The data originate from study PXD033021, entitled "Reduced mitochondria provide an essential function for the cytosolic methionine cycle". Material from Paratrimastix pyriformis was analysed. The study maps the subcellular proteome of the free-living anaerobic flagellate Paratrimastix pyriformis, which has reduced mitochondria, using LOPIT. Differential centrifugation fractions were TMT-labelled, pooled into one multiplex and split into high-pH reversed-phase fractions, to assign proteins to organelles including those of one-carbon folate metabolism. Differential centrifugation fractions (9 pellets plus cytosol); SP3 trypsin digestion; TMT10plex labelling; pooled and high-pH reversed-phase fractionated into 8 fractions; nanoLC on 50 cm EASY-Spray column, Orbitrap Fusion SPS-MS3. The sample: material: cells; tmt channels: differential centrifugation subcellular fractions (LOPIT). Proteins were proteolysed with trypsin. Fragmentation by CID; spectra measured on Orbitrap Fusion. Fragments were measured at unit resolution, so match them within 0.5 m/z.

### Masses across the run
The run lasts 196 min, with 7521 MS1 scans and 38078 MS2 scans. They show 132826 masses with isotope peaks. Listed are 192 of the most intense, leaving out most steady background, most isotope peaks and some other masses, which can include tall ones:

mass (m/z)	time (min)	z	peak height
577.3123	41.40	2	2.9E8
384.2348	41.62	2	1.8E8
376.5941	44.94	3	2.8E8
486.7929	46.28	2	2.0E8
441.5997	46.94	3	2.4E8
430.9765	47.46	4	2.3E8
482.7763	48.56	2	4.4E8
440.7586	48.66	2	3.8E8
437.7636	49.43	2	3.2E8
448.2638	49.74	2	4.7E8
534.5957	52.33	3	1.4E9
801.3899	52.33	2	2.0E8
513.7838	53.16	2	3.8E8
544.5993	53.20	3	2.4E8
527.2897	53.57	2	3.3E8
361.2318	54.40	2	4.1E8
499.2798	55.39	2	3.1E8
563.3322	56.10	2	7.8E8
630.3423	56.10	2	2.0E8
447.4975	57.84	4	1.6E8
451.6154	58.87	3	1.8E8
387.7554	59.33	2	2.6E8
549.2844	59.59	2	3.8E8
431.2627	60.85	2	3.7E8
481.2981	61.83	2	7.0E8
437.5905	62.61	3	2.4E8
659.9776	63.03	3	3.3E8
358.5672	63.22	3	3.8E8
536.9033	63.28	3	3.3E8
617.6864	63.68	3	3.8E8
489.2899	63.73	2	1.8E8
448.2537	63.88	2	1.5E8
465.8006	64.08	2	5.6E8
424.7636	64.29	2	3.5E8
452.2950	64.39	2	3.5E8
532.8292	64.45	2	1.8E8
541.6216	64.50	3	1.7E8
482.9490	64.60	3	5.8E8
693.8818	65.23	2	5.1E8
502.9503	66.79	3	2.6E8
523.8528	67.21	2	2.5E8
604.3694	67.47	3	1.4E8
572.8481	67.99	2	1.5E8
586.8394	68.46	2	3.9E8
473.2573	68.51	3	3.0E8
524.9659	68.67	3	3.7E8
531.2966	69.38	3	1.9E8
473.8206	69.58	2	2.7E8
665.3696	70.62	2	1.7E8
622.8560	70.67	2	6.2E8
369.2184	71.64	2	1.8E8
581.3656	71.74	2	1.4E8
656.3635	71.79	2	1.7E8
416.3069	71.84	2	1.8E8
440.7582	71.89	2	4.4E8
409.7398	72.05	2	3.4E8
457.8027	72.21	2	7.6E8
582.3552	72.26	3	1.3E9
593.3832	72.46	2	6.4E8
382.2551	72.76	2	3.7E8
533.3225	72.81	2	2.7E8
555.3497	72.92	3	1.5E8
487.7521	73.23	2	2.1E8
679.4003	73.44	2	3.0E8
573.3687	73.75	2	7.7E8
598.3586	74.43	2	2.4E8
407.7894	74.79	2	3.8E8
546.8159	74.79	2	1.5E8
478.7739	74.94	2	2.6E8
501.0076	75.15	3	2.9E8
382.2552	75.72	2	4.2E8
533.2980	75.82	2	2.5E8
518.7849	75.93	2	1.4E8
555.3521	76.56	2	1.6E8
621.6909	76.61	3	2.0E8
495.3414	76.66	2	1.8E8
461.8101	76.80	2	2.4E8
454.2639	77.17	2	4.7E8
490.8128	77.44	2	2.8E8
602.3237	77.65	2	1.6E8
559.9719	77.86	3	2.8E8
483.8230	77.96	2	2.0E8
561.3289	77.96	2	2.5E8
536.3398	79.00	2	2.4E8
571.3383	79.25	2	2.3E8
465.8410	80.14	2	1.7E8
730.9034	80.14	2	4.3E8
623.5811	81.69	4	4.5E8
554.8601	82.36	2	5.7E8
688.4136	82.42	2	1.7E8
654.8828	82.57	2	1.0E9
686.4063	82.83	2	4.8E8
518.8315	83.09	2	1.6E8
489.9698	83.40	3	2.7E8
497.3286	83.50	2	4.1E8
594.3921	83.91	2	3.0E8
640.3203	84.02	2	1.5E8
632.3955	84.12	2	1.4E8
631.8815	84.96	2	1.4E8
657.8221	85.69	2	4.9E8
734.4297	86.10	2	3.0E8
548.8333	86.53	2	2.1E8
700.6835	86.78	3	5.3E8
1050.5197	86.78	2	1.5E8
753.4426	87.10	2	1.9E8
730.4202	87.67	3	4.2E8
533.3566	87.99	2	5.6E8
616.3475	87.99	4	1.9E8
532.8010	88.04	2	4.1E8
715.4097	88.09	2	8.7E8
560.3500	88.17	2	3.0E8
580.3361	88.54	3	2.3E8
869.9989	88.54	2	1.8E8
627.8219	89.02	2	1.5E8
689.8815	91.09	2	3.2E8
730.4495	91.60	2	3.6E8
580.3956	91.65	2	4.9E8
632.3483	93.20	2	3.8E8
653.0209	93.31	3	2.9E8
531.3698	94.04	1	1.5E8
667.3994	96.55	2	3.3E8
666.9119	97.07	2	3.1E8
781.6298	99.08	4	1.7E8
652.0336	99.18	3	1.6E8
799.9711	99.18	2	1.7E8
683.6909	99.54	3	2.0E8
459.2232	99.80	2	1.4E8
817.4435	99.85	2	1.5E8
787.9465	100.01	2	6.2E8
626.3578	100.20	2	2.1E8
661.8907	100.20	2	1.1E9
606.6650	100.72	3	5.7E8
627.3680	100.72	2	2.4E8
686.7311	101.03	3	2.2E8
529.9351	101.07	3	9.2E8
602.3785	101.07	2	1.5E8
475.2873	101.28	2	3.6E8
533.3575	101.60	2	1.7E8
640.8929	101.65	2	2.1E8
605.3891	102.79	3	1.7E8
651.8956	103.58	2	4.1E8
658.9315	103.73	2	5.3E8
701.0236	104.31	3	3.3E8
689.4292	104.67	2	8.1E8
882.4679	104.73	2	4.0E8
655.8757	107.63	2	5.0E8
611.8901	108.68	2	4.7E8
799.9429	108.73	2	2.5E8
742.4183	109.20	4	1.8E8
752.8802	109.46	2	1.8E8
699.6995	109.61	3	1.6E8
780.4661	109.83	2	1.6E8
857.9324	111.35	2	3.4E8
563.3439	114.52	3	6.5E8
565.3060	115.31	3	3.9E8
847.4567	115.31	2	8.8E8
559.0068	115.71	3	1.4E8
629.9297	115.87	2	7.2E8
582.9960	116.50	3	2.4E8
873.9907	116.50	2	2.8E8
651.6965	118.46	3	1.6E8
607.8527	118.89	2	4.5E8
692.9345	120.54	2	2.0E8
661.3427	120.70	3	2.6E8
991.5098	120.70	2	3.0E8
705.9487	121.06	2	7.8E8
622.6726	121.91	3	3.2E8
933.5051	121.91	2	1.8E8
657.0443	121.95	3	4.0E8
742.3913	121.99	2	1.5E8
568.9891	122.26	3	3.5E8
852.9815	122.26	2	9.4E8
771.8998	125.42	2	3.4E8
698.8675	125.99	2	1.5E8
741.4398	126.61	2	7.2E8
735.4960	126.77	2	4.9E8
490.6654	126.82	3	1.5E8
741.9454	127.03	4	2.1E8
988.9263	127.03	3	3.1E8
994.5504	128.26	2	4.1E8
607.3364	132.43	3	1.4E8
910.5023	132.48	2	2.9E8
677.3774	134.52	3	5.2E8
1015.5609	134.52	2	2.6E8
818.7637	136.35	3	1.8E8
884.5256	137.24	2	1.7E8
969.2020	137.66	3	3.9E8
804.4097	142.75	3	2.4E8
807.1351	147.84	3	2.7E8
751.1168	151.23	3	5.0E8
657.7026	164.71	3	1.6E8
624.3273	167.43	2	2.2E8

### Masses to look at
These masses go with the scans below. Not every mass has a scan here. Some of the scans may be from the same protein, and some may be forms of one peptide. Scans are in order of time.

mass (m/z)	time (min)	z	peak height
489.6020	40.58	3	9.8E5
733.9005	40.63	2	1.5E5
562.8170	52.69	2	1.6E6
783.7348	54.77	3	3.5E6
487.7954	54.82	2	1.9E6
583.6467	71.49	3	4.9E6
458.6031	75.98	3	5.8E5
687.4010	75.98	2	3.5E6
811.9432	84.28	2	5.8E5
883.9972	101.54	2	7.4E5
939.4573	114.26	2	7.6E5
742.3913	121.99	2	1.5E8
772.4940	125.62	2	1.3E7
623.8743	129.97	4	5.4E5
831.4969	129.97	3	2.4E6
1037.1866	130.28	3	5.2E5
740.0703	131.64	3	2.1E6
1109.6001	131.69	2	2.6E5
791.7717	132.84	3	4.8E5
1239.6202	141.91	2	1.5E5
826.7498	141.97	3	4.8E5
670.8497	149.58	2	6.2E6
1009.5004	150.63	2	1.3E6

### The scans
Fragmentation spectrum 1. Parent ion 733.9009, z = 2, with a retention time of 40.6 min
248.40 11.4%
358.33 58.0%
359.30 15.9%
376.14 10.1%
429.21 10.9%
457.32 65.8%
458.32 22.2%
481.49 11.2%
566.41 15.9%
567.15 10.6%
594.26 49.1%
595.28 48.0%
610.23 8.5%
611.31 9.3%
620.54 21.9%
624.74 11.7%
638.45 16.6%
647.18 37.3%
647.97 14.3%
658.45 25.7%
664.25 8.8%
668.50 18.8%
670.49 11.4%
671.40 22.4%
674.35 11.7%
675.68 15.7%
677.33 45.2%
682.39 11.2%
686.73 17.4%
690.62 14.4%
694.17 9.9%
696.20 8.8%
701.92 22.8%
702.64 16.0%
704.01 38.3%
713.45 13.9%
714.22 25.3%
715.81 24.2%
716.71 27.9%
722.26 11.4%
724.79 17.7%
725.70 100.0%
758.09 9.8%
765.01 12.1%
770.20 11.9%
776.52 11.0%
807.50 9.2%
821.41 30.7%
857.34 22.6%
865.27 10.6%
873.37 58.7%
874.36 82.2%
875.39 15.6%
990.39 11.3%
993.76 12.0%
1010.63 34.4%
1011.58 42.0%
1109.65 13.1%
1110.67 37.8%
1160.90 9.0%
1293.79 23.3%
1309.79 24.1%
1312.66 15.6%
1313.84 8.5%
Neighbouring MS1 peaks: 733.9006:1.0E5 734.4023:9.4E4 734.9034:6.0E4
Proposed sequence: [+229.1629]-QVHPETGISNR, probability 99%
Source protein: Histone H2B (PAPYR_3997, A0ABQ8UJD0)
Peak labels: 358.33 b1 | 359.30 b1 isotope | 376.14 y3 | 429.21 a2 | 457.32 b2 | 458.32 b2 isotope | 566.41 a3 | 594.26 b3 | 647.18 y6 | 674.35 b4-NH3 | 724.79 p-H2O++ | 725.70 p-NH3++ | 776.52 y7 | 873.37 y8 | 1010.63 y9 | 1109.65 y10

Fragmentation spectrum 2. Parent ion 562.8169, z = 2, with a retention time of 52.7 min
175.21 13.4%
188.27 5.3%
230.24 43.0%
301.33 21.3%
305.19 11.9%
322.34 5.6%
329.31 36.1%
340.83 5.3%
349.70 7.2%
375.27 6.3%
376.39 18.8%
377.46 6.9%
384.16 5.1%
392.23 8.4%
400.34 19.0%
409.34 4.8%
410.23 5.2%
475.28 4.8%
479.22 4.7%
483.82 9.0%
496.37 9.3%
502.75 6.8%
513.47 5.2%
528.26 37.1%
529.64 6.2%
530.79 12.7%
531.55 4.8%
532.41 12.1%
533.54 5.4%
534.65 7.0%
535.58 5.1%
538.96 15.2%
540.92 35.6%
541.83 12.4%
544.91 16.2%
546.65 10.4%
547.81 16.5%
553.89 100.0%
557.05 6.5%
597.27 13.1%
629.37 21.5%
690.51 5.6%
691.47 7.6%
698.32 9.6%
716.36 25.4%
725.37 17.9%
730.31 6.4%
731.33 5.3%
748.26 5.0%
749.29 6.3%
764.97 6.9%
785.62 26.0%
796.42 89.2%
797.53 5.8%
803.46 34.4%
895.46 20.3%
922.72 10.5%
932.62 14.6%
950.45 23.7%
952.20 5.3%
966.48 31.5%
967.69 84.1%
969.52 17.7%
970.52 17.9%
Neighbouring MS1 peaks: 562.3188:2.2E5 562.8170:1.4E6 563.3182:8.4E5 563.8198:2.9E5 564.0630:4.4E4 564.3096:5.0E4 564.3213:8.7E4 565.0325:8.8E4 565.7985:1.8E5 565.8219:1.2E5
Proposed sequence: [+229.1629]-VAQTSSFR, probability 99%
Source protein: Uncharacterized protein (PAPYR_6556, A0ABQ8UJJ6)
Peak labels: 175.21 y1 | 301.33 a1 | 305.19 y2-NH3 | 322.34 y2 | 329.31 b1 | 392.23 y3-NH3 | 400.34 b2 | 409.34 y3 | 479.22 y4-NH3 | 496.37 y4 | 528.26 b3 | 553.89 p-H2O++ | 597.27 y5 | 629.37 b4 | 698.32 b5-H2O | 716.36 b5 | 725.37 y6 | 796.42 y7 | 797.53 y7 isotope | 803.46 b6 | 932.62 b7-H2O | 950.45 b7

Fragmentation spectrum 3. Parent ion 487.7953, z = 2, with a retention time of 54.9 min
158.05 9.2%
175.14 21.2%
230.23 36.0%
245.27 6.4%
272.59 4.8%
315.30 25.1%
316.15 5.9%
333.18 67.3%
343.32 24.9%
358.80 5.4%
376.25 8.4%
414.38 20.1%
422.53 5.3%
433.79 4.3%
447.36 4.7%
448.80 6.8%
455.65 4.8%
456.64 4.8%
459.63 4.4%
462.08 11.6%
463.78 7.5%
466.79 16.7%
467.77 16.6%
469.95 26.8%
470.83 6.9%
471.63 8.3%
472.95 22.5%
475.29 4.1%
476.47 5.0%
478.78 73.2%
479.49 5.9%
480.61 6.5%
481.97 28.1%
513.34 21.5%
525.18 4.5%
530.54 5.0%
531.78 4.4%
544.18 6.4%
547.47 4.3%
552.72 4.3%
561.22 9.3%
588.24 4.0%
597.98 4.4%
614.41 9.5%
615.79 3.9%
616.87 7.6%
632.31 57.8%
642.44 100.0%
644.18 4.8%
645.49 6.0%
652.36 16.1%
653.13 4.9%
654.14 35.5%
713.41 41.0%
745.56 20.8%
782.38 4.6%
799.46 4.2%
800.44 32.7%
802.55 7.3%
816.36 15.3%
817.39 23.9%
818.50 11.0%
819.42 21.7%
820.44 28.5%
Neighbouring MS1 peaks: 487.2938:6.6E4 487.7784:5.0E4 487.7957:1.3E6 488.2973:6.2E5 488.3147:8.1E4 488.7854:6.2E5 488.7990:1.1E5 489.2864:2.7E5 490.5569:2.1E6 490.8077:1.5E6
Proposed sequence: [+229.1629]-IAVEASR, probability 99%
Source protein: Histone H2B (PAPYR_3997, A0ABQ8UJD0)
Peak labels: 158.05 y1-NH3 | 175.14 y1 | 315.30 a1 | 333.18 y3 | 343.32 b1 | 414.38 b2 | 462.08 y4 | 478.78 p-H2O++ | 513.34 b3 | 544.18 y5-NH3 | 561.22 y5 | 632.31 y6 | 642.44 b4 | 713.41 b5 | 782.38 b6-H2O | 800.44 b6

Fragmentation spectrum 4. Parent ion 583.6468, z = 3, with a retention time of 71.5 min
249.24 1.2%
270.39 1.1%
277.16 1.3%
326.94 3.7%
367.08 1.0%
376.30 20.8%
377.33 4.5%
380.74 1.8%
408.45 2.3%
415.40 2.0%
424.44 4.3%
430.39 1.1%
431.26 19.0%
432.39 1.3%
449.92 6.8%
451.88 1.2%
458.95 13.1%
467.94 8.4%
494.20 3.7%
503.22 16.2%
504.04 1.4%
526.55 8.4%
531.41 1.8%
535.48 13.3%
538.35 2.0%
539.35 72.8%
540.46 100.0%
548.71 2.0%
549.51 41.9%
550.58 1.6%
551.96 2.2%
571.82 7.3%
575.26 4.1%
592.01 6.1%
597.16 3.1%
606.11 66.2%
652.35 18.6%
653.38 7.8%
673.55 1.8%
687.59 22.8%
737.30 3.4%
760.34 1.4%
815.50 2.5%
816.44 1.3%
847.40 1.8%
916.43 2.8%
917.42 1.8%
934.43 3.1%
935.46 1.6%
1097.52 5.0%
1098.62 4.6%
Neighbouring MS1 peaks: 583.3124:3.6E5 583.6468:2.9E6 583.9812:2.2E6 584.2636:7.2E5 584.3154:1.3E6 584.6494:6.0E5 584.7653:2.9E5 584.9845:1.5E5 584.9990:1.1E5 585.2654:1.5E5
Proposed sequence: [+229.1629]-HETYSSYIYK[+229.1629], probability 99%
Source protein: Histone H2B (PAPYR_3997, A0ABQ8UJD0)
Peak labels: 326.94 y3++ | 376.30 y1 | 377.33 y1 isotope | 408.45 y4++ | 424.44 b5++ | 458.95 b6-H2O++ | 467.94 b6++ | 539.35 y2 | 540.46 b7-H2O++ | 549.51 b7++ | 606.11 b8++ | 652.35 y3 | 653.38 y3 isotope | 687.59 b9++ | 815.50 y4 | 816.44 y4 isotope | 916.43 b6-H2O | 917.42 b6-H2O isotope | 934.43 b6 | 935.46 b6 isotope | 1097.52 b7

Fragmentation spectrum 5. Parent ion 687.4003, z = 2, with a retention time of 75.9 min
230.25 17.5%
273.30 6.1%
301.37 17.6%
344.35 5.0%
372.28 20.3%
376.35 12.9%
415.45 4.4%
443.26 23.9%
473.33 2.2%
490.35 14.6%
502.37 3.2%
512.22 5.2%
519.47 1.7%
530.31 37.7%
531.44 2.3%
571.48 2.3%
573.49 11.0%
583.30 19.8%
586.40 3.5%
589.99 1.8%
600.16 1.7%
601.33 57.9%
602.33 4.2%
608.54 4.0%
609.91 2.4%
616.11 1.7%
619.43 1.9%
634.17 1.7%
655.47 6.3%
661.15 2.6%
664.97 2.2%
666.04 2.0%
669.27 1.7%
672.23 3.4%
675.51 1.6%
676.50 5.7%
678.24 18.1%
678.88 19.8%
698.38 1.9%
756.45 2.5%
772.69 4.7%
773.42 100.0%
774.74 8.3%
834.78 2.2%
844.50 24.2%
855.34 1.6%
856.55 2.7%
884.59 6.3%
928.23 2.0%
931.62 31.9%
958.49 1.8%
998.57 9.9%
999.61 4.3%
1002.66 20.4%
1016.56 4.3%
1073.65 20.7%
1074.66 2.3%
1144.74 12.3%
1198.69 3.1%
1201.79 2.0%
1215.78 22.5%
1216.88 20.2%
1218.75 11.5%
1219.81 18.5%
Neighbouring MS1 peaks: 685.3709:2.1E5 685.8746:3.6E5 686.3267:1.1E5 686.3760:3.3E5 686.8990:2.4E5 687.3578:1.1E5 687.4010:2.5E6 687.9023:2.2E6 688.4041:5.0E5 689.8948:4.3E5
Proposed sequence: [+229.1629]-AAASAPWNK[+229.1629], probability 99%
Source protein: alpha-1,2-Mannosidase (PAPYR_5169, A0ABQ8UKF1)
Peak labels: 273.30 a1 | 301.37 b1 | 344.35 a2 | 372.28 b2 | 376.35 y1 | 415.45 a3 | 443.26 b3 | 473.33 y2-NH3 | 490.35 y2 | 530.31 b4 | 531.44 b4 isotope | 583.30 b5-H2O | 601.33 b5 | 602.33 b5 isotope | 676.50 y3 | 678.24 p-H2O++ | 756.45 y4-NH3 | 773.42 y4 | 844.50 y5 | 856.55 a7 | 884.59 b7 | 931.62 y6 | 998.57 b8 | 999.61 b8 isotope | 1002.66 y7 | 1073.65 y8 | 1074.66 y8 isotope

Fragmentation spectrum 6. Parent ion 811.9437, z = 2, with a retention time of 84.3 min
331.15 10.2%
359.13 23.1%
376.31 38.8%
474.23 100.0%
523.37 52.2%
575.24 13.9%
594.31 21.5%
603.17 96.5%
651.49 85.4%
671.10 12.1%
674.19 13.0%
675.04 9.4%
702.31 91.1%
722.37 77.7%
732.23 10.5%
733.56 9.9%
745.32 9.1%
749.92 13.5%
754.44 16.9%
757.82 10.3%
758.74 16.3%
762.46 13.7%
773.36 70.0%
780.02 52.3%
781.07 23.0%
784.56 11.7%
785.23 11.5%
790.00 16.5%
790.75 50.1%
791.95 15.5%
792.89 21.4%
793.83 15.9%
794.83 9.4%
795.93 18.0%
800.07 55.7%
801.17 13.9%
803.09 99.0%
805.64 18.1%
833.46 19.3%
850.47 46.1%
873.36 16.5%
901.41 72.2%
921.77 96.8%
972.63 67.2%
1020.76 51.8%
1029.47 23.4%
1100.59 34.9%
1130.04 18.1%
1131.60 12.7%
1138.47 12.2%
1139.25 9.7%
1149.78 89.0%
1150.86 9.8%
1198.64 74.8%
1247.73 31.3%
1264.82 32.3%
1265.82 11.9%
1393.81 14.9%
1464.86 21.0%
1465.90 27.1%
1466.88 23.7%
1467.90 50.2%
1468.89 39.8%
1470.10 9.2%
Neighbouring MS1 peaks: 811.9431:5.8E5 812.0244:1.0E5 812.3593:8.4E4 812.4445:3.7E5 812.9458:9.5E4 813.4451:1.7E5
Proposed sequence: [+229.1629]-EDEVAQAGAFK[+229.1629], probability 99%
Source protein: G-patch domain protein (PAPYR_7847, A0ABQ8UC12)
Peak labels: 331.15 a1 | 359.13 b1 | 376.31 y1 | 474.23 b2 | 523.37 y2 | 575.24 a3 | 594.31 y3 | 603.17 b3 | 651.49 y4 | 702.31 b4 | 722.37 y5 | 773.36 b5 | 803.09 p-H2O++ | 833.46 y6-NH3 | 850.47 y6 | 901.41 b6 | 921.77 y7 | 972.63 b7 | 1020.76 y8 | 1029.47 b8 | 1100.59 b9 | 1131.60 y9-H2O | 1149.78 y9 | 1150.86 y9 isotope | 1247.73 b10 | 1264.82 y10 | 1265.82 y10 isotope

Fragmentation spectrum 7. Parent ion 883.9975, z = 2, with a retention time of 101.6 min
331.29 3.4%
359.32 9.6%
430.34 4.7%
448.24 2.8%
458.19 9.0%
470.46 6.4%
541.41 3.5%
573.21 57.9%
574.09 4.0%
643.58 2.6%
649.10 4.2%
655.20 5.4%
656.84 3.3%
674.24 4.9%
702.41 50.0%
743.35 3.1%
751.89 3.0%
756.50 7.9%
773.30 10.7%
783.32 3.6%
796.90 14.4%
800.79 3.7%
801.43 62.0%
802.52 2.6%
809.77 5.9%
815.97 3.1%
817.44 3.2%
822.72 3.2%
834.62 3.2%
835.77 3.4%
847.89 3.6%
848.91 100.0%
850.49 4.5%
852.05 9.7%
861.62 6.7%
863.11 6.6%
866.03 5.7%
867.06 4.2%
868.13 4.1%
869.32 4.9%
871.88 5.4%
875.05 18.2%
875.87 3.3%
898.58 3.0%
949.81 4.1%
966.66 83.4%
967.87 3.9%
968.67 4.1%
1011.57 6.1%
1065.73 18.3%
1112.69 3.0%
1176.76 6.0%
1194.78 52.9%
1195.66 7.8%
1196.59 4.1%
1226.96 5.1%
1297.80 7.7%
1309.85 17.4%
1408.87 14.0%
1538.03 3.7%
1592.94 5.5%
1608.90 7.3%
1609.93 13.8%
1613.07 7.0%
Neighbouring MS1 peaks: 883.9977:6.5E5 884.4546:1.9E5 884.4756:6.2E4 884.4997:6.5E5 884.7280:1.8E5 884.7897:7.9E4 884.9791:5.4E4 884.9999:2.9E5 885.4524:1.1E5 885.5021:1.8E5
Proposed sequence: [+229.1629]-EVDEVPLTNAPVVR, probability 99%
Source protein: Uncharacterized protein (PAPYR_4018, A0ABQ8UPH4)
Peak labels: 331.29 a1 | 359.32 b1 | 430.34 a2 | 458.19 b2 | 470.46 y4 | 541.41 y5 | 573.21 b3 | 574.09 b3 isotope | 702.41 b4 | 756.50 y7 | 801.43 b5 | 802.52 b5 isotope | 875.05 p-H2O++ | 898.58 b6 | 966.66 y9 | 1011.57 b7 | 1065.73 y10 | 1112.69 b8 | 1176.76 y11-H2O | 1194.78 y11 | 1195.66 y11 isotope | 1297.80 b10 | 1309.85 y12 | 1408.87 y13 | 1592.94 b13

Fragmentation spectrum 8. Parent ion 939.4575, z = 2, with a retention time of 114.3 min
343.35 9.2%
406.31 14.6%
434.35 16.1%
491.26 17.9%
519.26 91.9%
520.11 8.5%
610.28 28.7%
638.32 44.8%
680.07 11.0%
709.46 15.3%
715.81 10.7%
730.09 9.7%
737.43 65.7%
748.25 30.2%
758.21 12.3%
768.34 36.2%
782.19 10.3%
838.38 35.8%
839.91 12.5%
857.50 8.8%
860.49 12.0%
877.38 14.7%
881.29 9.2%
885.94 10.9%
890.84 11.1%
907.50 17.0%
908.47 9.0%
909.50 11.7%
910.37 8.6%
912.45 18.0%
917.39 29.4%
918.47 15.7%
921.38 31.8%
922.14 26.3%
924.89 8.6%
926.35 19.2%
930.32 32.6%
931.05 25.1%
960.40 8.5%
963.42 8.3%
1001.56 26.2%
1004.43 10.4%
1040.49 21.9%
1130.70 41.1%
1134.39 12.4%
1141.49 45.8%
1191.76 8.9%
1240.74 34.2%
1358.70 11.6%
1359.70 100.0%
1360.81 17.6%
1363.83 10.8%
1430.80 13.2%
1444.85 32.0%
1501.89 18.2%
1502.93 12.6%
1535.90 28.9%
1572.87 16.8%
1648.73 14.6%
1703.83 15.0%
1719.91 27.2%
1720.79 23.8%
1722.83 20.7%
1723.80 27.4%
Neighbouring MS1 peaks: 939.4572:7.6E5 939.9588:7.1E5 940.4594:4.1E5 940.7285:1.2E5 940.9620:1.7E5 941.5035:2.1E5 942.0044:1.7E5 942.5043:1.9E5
Proposed sequence: [+229.1629]-GFGFVTYENDAAAMR, probability 99%
Source protein: RNA-binding protein (PAPYR_3612, A0ABQ8UN51)
Peak labels: 406.31 a2 | 434.35 b2 | 491.26 b3 | 519.26 y5 | 520.11 y5 isotope | 610.28 a4 | 638.32 b4 | 709.46 a5 | 737.43 b5 | 748.25 y7 | 838.38 b6 | 877.38 y8 | 930.32 p-H2O++ | 1001.56 b7 | 1040.49 y9 | 1130.70 b8 | 1141.49 y10 | 1240.74 y11 | 1359.70 b10 | 1360.81 b10 isotope | 1430.80 b11 | 1444.85 y13 | 1572.87 b13 | 1703.83 b14

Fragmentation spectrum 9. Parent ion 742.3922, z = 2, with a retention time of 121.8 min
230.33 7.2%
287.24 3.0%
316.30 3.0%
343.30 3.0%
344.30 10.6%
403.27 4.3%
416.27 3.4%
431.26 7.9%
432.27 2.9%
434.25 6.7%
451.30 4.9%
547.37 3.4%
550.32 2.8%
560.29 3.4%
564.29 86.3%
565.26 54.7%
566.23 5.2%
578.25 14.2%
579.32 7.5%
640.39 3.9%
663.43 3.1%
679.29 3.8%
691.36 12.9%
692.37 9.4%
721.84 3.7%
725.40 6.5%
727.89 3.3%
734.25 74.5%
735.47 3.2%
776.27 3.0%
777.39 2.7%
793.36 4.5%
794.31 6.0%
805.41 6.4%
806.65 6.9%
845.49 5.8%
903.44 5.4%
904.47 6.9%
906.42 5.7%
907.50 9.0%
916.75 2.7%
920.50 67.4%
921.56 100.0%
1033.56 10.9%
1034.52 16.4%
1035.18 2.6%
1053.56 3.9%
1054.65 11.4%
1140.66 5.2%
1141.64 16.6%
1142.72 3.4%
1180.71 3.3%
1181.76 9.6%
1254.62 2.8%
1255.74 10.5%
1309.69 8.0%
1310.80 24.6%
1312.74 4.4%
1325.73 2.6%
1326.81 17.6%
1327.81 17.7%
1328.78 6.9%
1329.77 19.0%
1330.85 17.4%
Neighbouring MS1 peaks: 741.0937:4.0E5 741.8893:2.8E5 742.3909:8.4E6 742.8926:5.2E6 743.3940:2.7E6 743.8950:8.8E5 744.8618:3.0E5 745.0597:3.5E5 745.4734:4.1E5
Proposed sequence: [+229.1629]-NSFINDIFER, probability 99%
Source protein: Histone H2B (PAPYR_3997, A0ABQ8UJD0)
Peak labels: 287.24 y2-NH3 | 316.30 a1 | 344.30 b1 | 403.27 a2 | 431.26 b2 | 432.27 b2 isotope | 434.25 y3-NH3 | 451.30 y3 | 547.37 y4-NH3 | 550.32 a3 | 560.29 b3-H2O | 564.29 y4 | 578.25 b3 | 663.43 a4 | 679.29 y5 | 691.36 b4 | 734.25 p-NH3++ | 793.36 y6 | 805.41 b5 | 903.44 b6-NH3 | 906.42 y7 | 920.50 b6 | 1033.56 b7 | 1053.56 y8 | 1140.66 y9 | 1180.71 b8 | 1309.69 b9

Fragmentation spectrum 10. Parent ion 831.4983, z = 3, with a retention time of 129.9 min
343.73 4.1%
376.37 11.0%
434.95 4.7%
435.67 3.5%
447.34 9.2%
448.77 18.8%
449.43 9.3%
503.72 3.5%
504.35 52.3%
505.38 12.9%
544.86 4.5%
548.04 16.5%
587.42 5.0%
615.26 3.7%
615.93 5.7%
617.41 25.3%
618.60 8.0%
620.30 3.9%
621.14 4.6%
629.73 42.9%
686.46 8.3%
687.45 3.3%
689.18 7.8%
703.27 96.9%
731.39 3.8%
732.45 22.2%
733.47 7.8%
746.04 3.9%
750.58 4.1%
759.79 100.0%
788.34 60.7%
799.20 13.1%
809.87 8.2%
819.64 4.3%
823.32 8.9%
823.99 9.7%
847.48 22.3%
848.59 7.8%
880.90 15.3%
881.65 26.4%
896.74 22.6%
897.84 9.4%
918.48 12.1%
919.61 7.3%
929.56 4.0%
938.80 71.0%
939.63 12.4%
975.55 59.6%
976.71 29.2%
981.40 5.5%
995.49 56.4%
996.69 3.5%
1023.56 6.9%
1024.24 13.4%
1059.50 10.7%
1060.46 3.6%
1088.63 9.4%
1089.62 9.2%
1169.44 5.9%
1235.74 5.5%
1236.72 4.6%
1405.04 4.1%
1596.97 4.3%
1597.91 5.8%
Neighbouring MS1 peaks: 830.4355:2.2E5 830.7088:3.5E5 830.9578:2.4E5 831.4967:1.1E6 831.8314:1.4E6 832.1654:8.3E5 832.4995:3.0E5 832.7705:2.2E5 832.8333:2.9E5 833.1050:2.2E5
Proposed sequence: [+229.1629]-K[+229.1629]VPIPTYFLGADDIGAK[+229.1629], probability 99%
Source protein: G-patch domain protein (PAPYR_7847, A0ABQ8UC12)
Peak labels: 343.73 b2++ | 376.37 y1 | 447.34 y2 | 448.77 b4++ | 504.35 y3 | 505.38 y3 isotope | 544.86 y9++ | 548.04 b6++ | 587.42 b1 | 617.41 y4 | 629.73 b7++ | 686.46 b2 | 687.45 b2 isotope | 703.27 b8++ | 732.45 y5 | 733.47 y5 isotope | 759.79 b9++ | 788.34 b10++ | 799.20 y13++ | 823.99 b11++ | 847.48 y6 | 848.59 y6 isotope | 880.90 b12++ | 896.74 b4 | 897.84 b4 isotope | 918.48 y7 | 919.61 y7 isotope | 929.56 b13-H2O++ | 938.80 b13++ | 975.55 y8 | 995.49 b14++ | 1023.56 b15++ | 1059.50 b16++ | 1088.63 y9 | 1235.74 y10 | 1236.72 y10 isotope | 1596.97 y13

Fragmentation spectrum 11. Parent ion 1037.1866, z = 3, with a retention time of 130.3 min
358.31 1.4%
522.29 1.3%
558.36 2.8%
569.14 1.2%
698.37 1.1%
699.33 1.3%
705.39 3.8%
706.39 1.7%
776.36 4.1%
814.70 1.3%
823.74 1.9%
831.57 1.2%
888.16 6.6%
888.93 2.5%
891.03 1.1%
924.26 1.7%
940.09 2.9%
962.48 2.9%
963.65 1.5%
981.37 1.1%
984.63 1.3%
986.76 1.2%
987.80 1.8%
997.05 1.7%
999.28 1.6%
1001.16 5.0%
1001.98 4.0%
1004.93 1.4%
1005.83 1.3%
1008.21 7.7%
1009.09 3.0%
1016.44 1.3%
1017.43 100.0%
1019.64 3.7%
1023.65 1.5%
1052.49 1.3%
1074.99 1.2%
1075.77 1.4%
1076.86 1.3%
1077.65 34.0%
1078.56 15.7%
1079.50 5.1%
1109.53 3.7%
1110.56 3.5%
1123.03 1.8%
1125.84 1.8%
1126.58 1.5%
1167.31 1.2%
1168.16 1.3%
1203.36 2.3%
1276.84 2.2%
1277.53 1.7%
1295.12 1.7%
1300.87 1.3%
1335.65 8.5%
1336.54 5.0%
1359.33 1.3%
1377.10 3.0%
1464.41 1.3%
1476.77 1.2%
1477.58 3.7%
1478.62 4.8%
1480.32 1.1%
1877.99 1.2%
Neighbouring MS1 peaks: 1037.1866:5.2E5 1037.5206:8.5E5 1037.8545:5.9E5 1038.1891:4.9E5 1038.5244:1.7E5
Proposed sequence: [+229.1629]-QSLFAWDPNK[+229.1629]EPEGWGTGEEAFR, probability 99%
Source protein: Neopullulanase 2 (PAPYR_9306, A0ABQ8UE99)
Peak labels: 558.36 b3 | 705.39 b4 | 706.39 b4 isotope | 776.36 b5 | 888.16 b11++ | 962.48 b6 | 963.65 b6 isotope | 1001.16 b13++ | 1008.21 y16-H2O++ | 1017.43 y16++ | 1077.65 b7 | 1078.56 b7 isotope | 1109.53 y10 | 1203.36 y19++ | 1276.84 y20++ | 1335.65 y12 | 1336.54 y12 isotope | 1377.10 y22++

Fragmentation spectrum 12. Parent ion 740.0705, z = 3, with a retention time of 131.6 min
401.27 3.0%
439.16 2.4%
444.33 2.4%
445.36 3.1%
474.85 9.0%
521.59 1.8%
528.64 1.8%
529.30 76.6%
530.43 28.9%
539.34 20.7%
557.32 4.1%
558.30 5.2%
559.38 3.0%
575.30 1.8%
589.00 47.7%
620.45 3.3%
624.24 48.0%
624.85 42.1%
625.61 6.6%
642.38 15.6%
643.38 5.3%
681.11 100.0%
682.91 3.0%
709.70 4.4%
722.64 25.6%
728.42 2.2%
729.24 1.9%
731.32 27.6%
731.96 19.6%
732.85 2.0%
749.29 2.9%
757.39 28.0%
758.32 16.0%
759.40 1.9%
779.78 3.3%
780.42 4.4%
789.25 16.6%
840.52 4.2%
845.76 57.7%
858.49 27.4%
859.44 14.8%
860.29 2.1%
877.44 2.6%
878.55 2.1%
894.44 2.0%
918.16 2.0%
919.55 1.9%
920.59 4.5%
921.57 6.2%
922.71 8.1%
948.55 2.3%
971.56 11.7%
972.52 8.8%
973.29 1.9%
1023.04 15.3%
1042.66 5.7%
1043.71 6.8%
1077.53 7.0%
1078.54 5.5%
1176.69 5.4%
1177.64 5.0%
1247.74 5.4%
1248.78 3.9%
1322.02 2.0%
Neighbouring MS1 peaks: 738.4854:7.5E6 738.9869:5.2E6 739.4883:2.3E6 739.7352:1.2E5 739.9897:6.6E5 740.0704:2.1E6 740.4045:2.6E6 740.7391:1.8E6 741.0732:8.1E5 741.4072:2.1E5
Proposed sequence: [+229.1629]-GLGYEQAEVAITDLPSGIR, probability 99%
Source protein: CUB domain-containing protein (PAPYR_7795, A0ABQ8UC56)
Peak labels: 474.85 b7++ | 529.30 y5 | 530.43 y5 isotope | 539.34 b8++ | 589.00 b9++ | 620.45 b4 | 624.24 b10++ | 642.38 y6 | 643.38 y6 isotope | 681.11 b11++ | 722.64 b12-H2O++ | 731.32 b12++ or b5-H2O | 749.29 b5 | 757.39 y7 | 758.32 y7 isotope | 789.25 b13++ | 840.52 y8-H2O | 845.76 b14++ | 858.49 y8 | 877.44 b6 | 948.55 b7 | 971.56 y9 | 972.52 y9 isotope | 1042.66 y10 | 1077.53 b8 | 1078.54 b8 isotope | 1176.69 b9 | 1177.64 b9 isotope | 1247.74 b10 | 1248.78 b10 isotope

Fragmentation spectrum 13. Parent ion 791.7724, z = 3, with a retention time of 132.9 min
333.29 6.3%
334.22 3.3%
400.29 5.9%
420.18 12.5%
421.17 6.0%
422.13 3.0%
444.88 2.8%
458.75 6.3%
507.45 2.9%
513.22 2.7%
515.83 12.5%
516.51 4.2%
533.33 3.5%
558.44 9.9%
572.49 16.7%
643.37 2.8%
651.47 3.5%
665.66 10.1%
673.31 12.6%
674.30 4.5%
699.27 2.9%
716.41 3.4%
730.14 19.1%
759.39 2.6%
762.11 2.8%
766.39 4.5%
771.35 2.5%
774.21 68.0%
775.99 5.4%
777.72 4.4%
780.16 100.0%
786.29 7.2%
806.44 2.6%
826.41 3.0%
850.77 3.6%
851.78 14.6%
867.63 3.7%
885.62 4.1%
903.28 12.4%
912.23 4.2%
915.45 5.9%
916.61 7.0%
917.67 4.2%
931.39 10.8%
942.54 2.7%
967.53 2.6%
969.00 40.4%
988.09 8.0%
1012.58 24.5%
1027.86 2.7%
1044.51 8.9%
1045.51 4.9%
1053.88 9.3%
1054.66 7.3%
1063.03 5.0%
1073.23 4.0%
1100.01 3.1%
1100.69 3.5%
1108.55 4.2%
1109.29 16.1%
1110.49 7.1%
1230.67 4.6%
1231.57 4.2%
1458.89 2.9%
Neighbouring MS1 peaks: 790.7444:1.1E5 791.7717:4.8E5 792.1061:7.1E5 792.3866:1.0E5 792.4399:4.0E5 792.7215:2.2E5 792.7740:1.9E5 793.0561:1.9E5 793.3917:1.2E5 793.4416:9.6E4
Proposed sequence: [+229.1629]-SK[+229.1629]LENLWEELC[+57.0215]IPQR, probability 99%
Source protein: Uncharacterized protein (PAPYR_6556, A0ABQ8UJJ6)
Peak labels: 400.29 y3 | 513.22 y4 | 515.83 b5++ | 572.49 b6++ | 665.66 b7++ | 673.31 y5 | 730.14 b8++ | 915.45 y7 | 916.61 b4 | 917.67 b4 isotope | 931.39 b11++ | 1012.58 b5-H2O | 1044.51 y8 | 1045.51 y8 isotope | 1100.01 b14++ | 1230.67 y9 | 1231.57 y9 isotope | 1458.89 b8

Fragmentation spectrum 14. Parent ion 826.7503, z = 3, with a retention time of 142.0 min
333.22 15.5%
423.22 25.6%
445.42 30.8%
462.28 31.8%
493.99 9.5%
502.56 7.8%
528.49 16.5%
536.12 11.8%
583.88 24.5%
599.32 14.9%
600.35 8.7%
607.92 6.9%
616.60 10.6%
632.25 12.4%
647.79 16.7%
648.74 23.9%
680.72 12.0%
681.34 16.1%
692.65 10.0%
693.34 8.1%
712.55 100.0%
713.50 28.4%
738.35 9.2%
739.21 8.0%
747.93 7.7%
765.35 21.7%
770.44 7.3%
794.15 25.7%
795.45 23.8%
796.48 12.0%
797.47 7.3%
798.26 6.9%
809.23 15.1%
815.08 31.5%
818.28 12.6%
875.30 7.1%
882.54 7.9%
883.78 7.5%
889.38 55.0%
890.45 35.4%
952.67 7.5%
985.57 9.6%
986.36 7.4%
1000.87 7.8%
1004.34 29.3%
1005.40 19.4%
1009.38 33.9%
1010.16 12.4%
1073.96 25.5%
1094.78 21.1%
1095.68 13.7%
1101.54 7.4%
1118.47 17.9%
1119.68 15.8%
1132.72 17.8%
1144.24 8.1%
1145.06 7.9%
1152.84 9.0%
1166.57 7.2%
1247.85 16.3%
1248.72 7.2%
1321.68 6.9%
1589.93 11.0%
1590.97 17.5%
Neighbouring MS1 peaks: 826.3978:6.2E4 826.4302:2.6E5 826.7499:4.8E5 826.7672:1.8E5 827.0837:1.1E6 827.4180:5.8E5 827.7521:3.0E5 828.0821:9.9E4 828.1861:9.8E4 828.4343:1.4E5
Proposed sequence: [+229.1629]-AQVALIC[+57.0215]FDLNDPC[+57.0215]GLESAR, probability 99%
Source protein: Uncharacterized protein (PAPYR_2420, A0ABQ8UQC5)
Peak labels: 333.22 y3 | 445.42 y8++ | 462.28 y4 | 528.49 b3 | 599.32 b4 | 616.60 y11++ | 632.25 y6 | 681.34 b10++ | 712.55 b5 | 713.50 b5 isotope | 738.35 b11++ or y13-H2O++ | 795.45 b12++ | 889.38 y8 | 890.45 y8 isotope | 952.67 b15++ | 985.57 b7 | 1004.34 y9 | 1005.40 y9 isotope | 1009.38 b16++ | 1073.96 b17++ | 1101.54 y10-NH3 | 1118.47 y10 | 1132.72 b8 | 1152.84 b19++ | 1247.85 b9 | 1248.72 b9 isotope | 1589.93 b12

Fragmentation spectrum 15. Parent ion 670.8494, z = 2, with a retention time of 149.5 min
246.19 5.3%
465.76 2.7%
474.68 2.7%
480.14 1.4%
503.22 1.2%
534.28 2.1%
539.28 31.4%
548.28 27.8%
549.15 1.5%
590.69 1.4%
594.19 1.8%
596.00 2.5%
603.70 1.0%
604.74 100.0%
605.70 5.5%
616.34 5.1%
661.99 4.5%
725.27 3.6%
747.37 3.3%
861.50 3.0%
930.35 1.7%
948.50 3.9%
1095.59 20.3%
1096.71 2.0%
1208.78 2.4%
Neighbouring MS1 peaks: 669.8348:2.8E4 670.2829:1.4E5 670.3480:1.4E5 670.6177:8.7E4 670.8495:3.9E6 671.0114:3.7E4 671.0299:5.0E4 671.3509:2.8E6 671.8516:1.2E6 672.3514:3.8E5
Proposed sequence: [+229.1629]-AMAIMNSFIN, probability 99%
Source protein: Histone H2B (PAPYR_3997, A0ABQ8UJD0)
Peak labels: 246.19 y2 | 480.14 y4 | 503.22 b3 | 548.28 b8++ | 616.34 b4 | 661.99 p-H2O++ | 725.27 y6 | 747.37 b5 | 861.50 b6 | 930.35 b7-H2O | 948.50 b7 | 1095.59 b8 | 1096.71 b8 isotope | 1208.78 b9

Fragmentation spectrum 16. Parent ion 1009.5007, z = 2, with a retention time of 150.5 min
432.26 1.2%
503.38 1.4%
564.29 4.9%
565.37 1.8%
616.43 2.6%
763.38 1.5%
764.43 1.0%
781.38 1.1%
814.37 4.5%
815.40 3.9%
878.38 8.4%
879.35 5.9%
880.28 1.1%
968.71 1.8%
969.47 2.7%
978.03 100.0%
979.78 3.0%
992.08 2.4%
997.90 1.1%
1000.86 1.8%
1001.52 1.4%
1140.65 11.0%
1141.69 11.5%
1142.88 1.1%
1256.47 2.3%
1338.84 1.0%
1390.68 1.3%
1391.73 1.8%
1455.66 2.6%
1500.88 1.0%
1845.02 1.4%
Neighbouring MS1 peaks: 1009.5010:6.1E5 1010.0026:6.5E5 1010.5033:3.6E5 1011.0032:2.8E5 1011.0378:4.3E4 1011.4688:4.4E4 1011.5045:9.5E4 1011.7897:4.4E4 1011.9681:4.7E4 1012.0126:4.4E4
Compared with scan 9, the neutral mass is about 534.22 Da heavier. The peaks in common include scan 9's y4 and y9. Moved by the same mass: that scan's b1 to 878.38 (b6 here).
Proposed sequence: [+229.1629]-AMAIM[+15.9949]N[+0.9840]SFINDIFER, probability 85%
Source protein: Histone H2B (PAPYR_3997, A0ABQ8UJD0)
Peak labels: 432.26 b2 | 564.29 y4 | 565.37 y4 isotope | 616.43 b4 | 763.38 b5 | 878.38 b6 | 879.35 b6 isotope | 1140.65 y9

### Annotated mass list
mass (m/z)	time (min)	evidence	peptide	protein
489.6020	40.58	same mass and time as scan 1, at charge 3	[+229.1629]-QVHPETGISNR	Histone H2B (A0ABQ8UJD0)
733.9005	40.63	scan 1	[+229.1629]-QVHPETGISNR	Histone H2B (A0ABQ8UJD0)
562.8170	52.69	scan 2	[+229.1629]-VAQTSSFR	Uncharacterized protein (A0ABQ8UJJ6)
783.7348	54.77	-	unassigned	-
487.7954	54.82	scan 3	[+229.1629]-IAVEASR	Histone H2B (A0ABQ8UJD0)
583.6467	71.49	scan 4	[+229.1629]-HETYSSYIYK[+229.1629]	Histone H2B (A0ABQ8UJD0)
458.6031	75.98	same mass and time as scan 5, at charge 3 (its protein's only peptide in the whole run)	[+229.1629]-AAASAPWNK[+229.1629]	alpha-1,2-Mannosidase (A0ABQ8UKF1) (rests on one peptide)
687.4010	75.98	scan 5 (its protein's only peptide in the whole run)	[+229.1629]-AAASAPWNK[+229.1629]	alpha-1,2-Mannosidase (A0ABQ8UKF1) (rests on one peptide)
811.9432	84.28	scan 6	[+229.1629]-EDEVAQAGAFK[+229.1629]	G-patch domain protein (A0ABQ8UC12)
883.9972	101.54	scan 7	[+229.1629]-EVDEVPLTNAPVVR	Uncharacterized protein (A0ABQ8UPH4)
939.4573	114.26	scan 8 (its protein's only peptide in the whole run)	[+229.1629]-GFGFVTYENDAAAMR	RNA-binding protein (A0ABQ8UN51) (rests on one peptide)
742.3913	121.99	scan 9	[+229.1629]-NSFINDIFER	Histone H2B (A0ABQ8UJD0)
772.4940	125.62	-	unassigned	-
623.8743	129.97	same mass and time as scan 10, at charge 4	[+229.1629]-K[+229.1629]VPIPTYFLGADDIGAK[+229.1629]	G-patch domain protein (A0ABQ8UC12)
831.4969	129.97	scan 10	[+229.1629]-K[+229.1629]VPIPTYFLGADDIGAK[+229.1629]	G-patch domain protein (A0ABQ8UC12)
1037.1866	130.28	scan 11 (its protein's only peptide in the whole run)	[+229.1629]-QSLFAWDPNK[+229.1629]EPEGWGTGEEAFR	Neopullulanase 2 (A0ABQ8UE99) (rests on one peptide)
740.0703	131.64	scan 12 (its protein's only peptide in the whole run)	[+229.1629]-GLGYEQAEVAITDLPSGIR	CUB domain-containing protein (A0ABQ8UC56) (rests on one peptide)
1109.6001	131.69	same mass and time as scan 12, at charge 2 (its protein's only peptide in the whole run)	[+229.1629]-GLGYEQAEVAITDLPSGIR	CUB domain-containing protein (A0ABQ8UC56) (rests on one peptide)
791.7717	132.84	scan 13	[+229.1629]-SK[+229.1629]LENLWEELC[+57.0215]IPQR	Uncharacterized protein (A0ABQ8UJJ6)
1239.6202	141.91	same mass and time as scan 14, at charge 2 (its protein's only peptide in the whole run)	[+229.1629]-AQVALIC[+57.0215]FDLNDPC[+57.0215]GLESAR	Uncharacterized protein (A0ABQ8UQC5) (rests on one peptide)
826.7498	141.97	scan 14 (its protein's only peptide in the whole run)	[+229.1629]-AQVALIC[+57.0215]FDLNDPC[+57.0215]GLESAR	Uncharacterized protein (A0ABQ8UQC5) (rests on one peptide)
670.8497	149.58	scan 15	[+229.1629]-AMAIMNSFIN	Histone H2B (A0ABQ8UJD0)
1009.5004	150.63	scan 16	[+229.1629]-AMAIM[+15.9949]N[+0.9840]SFINDIFER	Histone H2B (A0ABQ8UJD0)

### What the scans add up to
- Scans 1, 3, 4, 9, 15 and 16: 6 peptides of Histone H2B (PAPYR_3997, A0ABQ8UJD0). These scans cover residues 36-45 and 49-81 of its 127 residues.
- Scans 2 and 13: 2 peptides of Uncharacterized protein (PAPYR_6556, A0ABQ8UJJ6). These scans cover residues 92-99 and 129-143 of its 1809 residues.
- Scans 6 and 10: 2 peptides of G-patch domain protein (PAPYR_7847, A0ABQ8UC12). These scans cover residues 1765-1781 and 2372-2382 of its 2407 residues.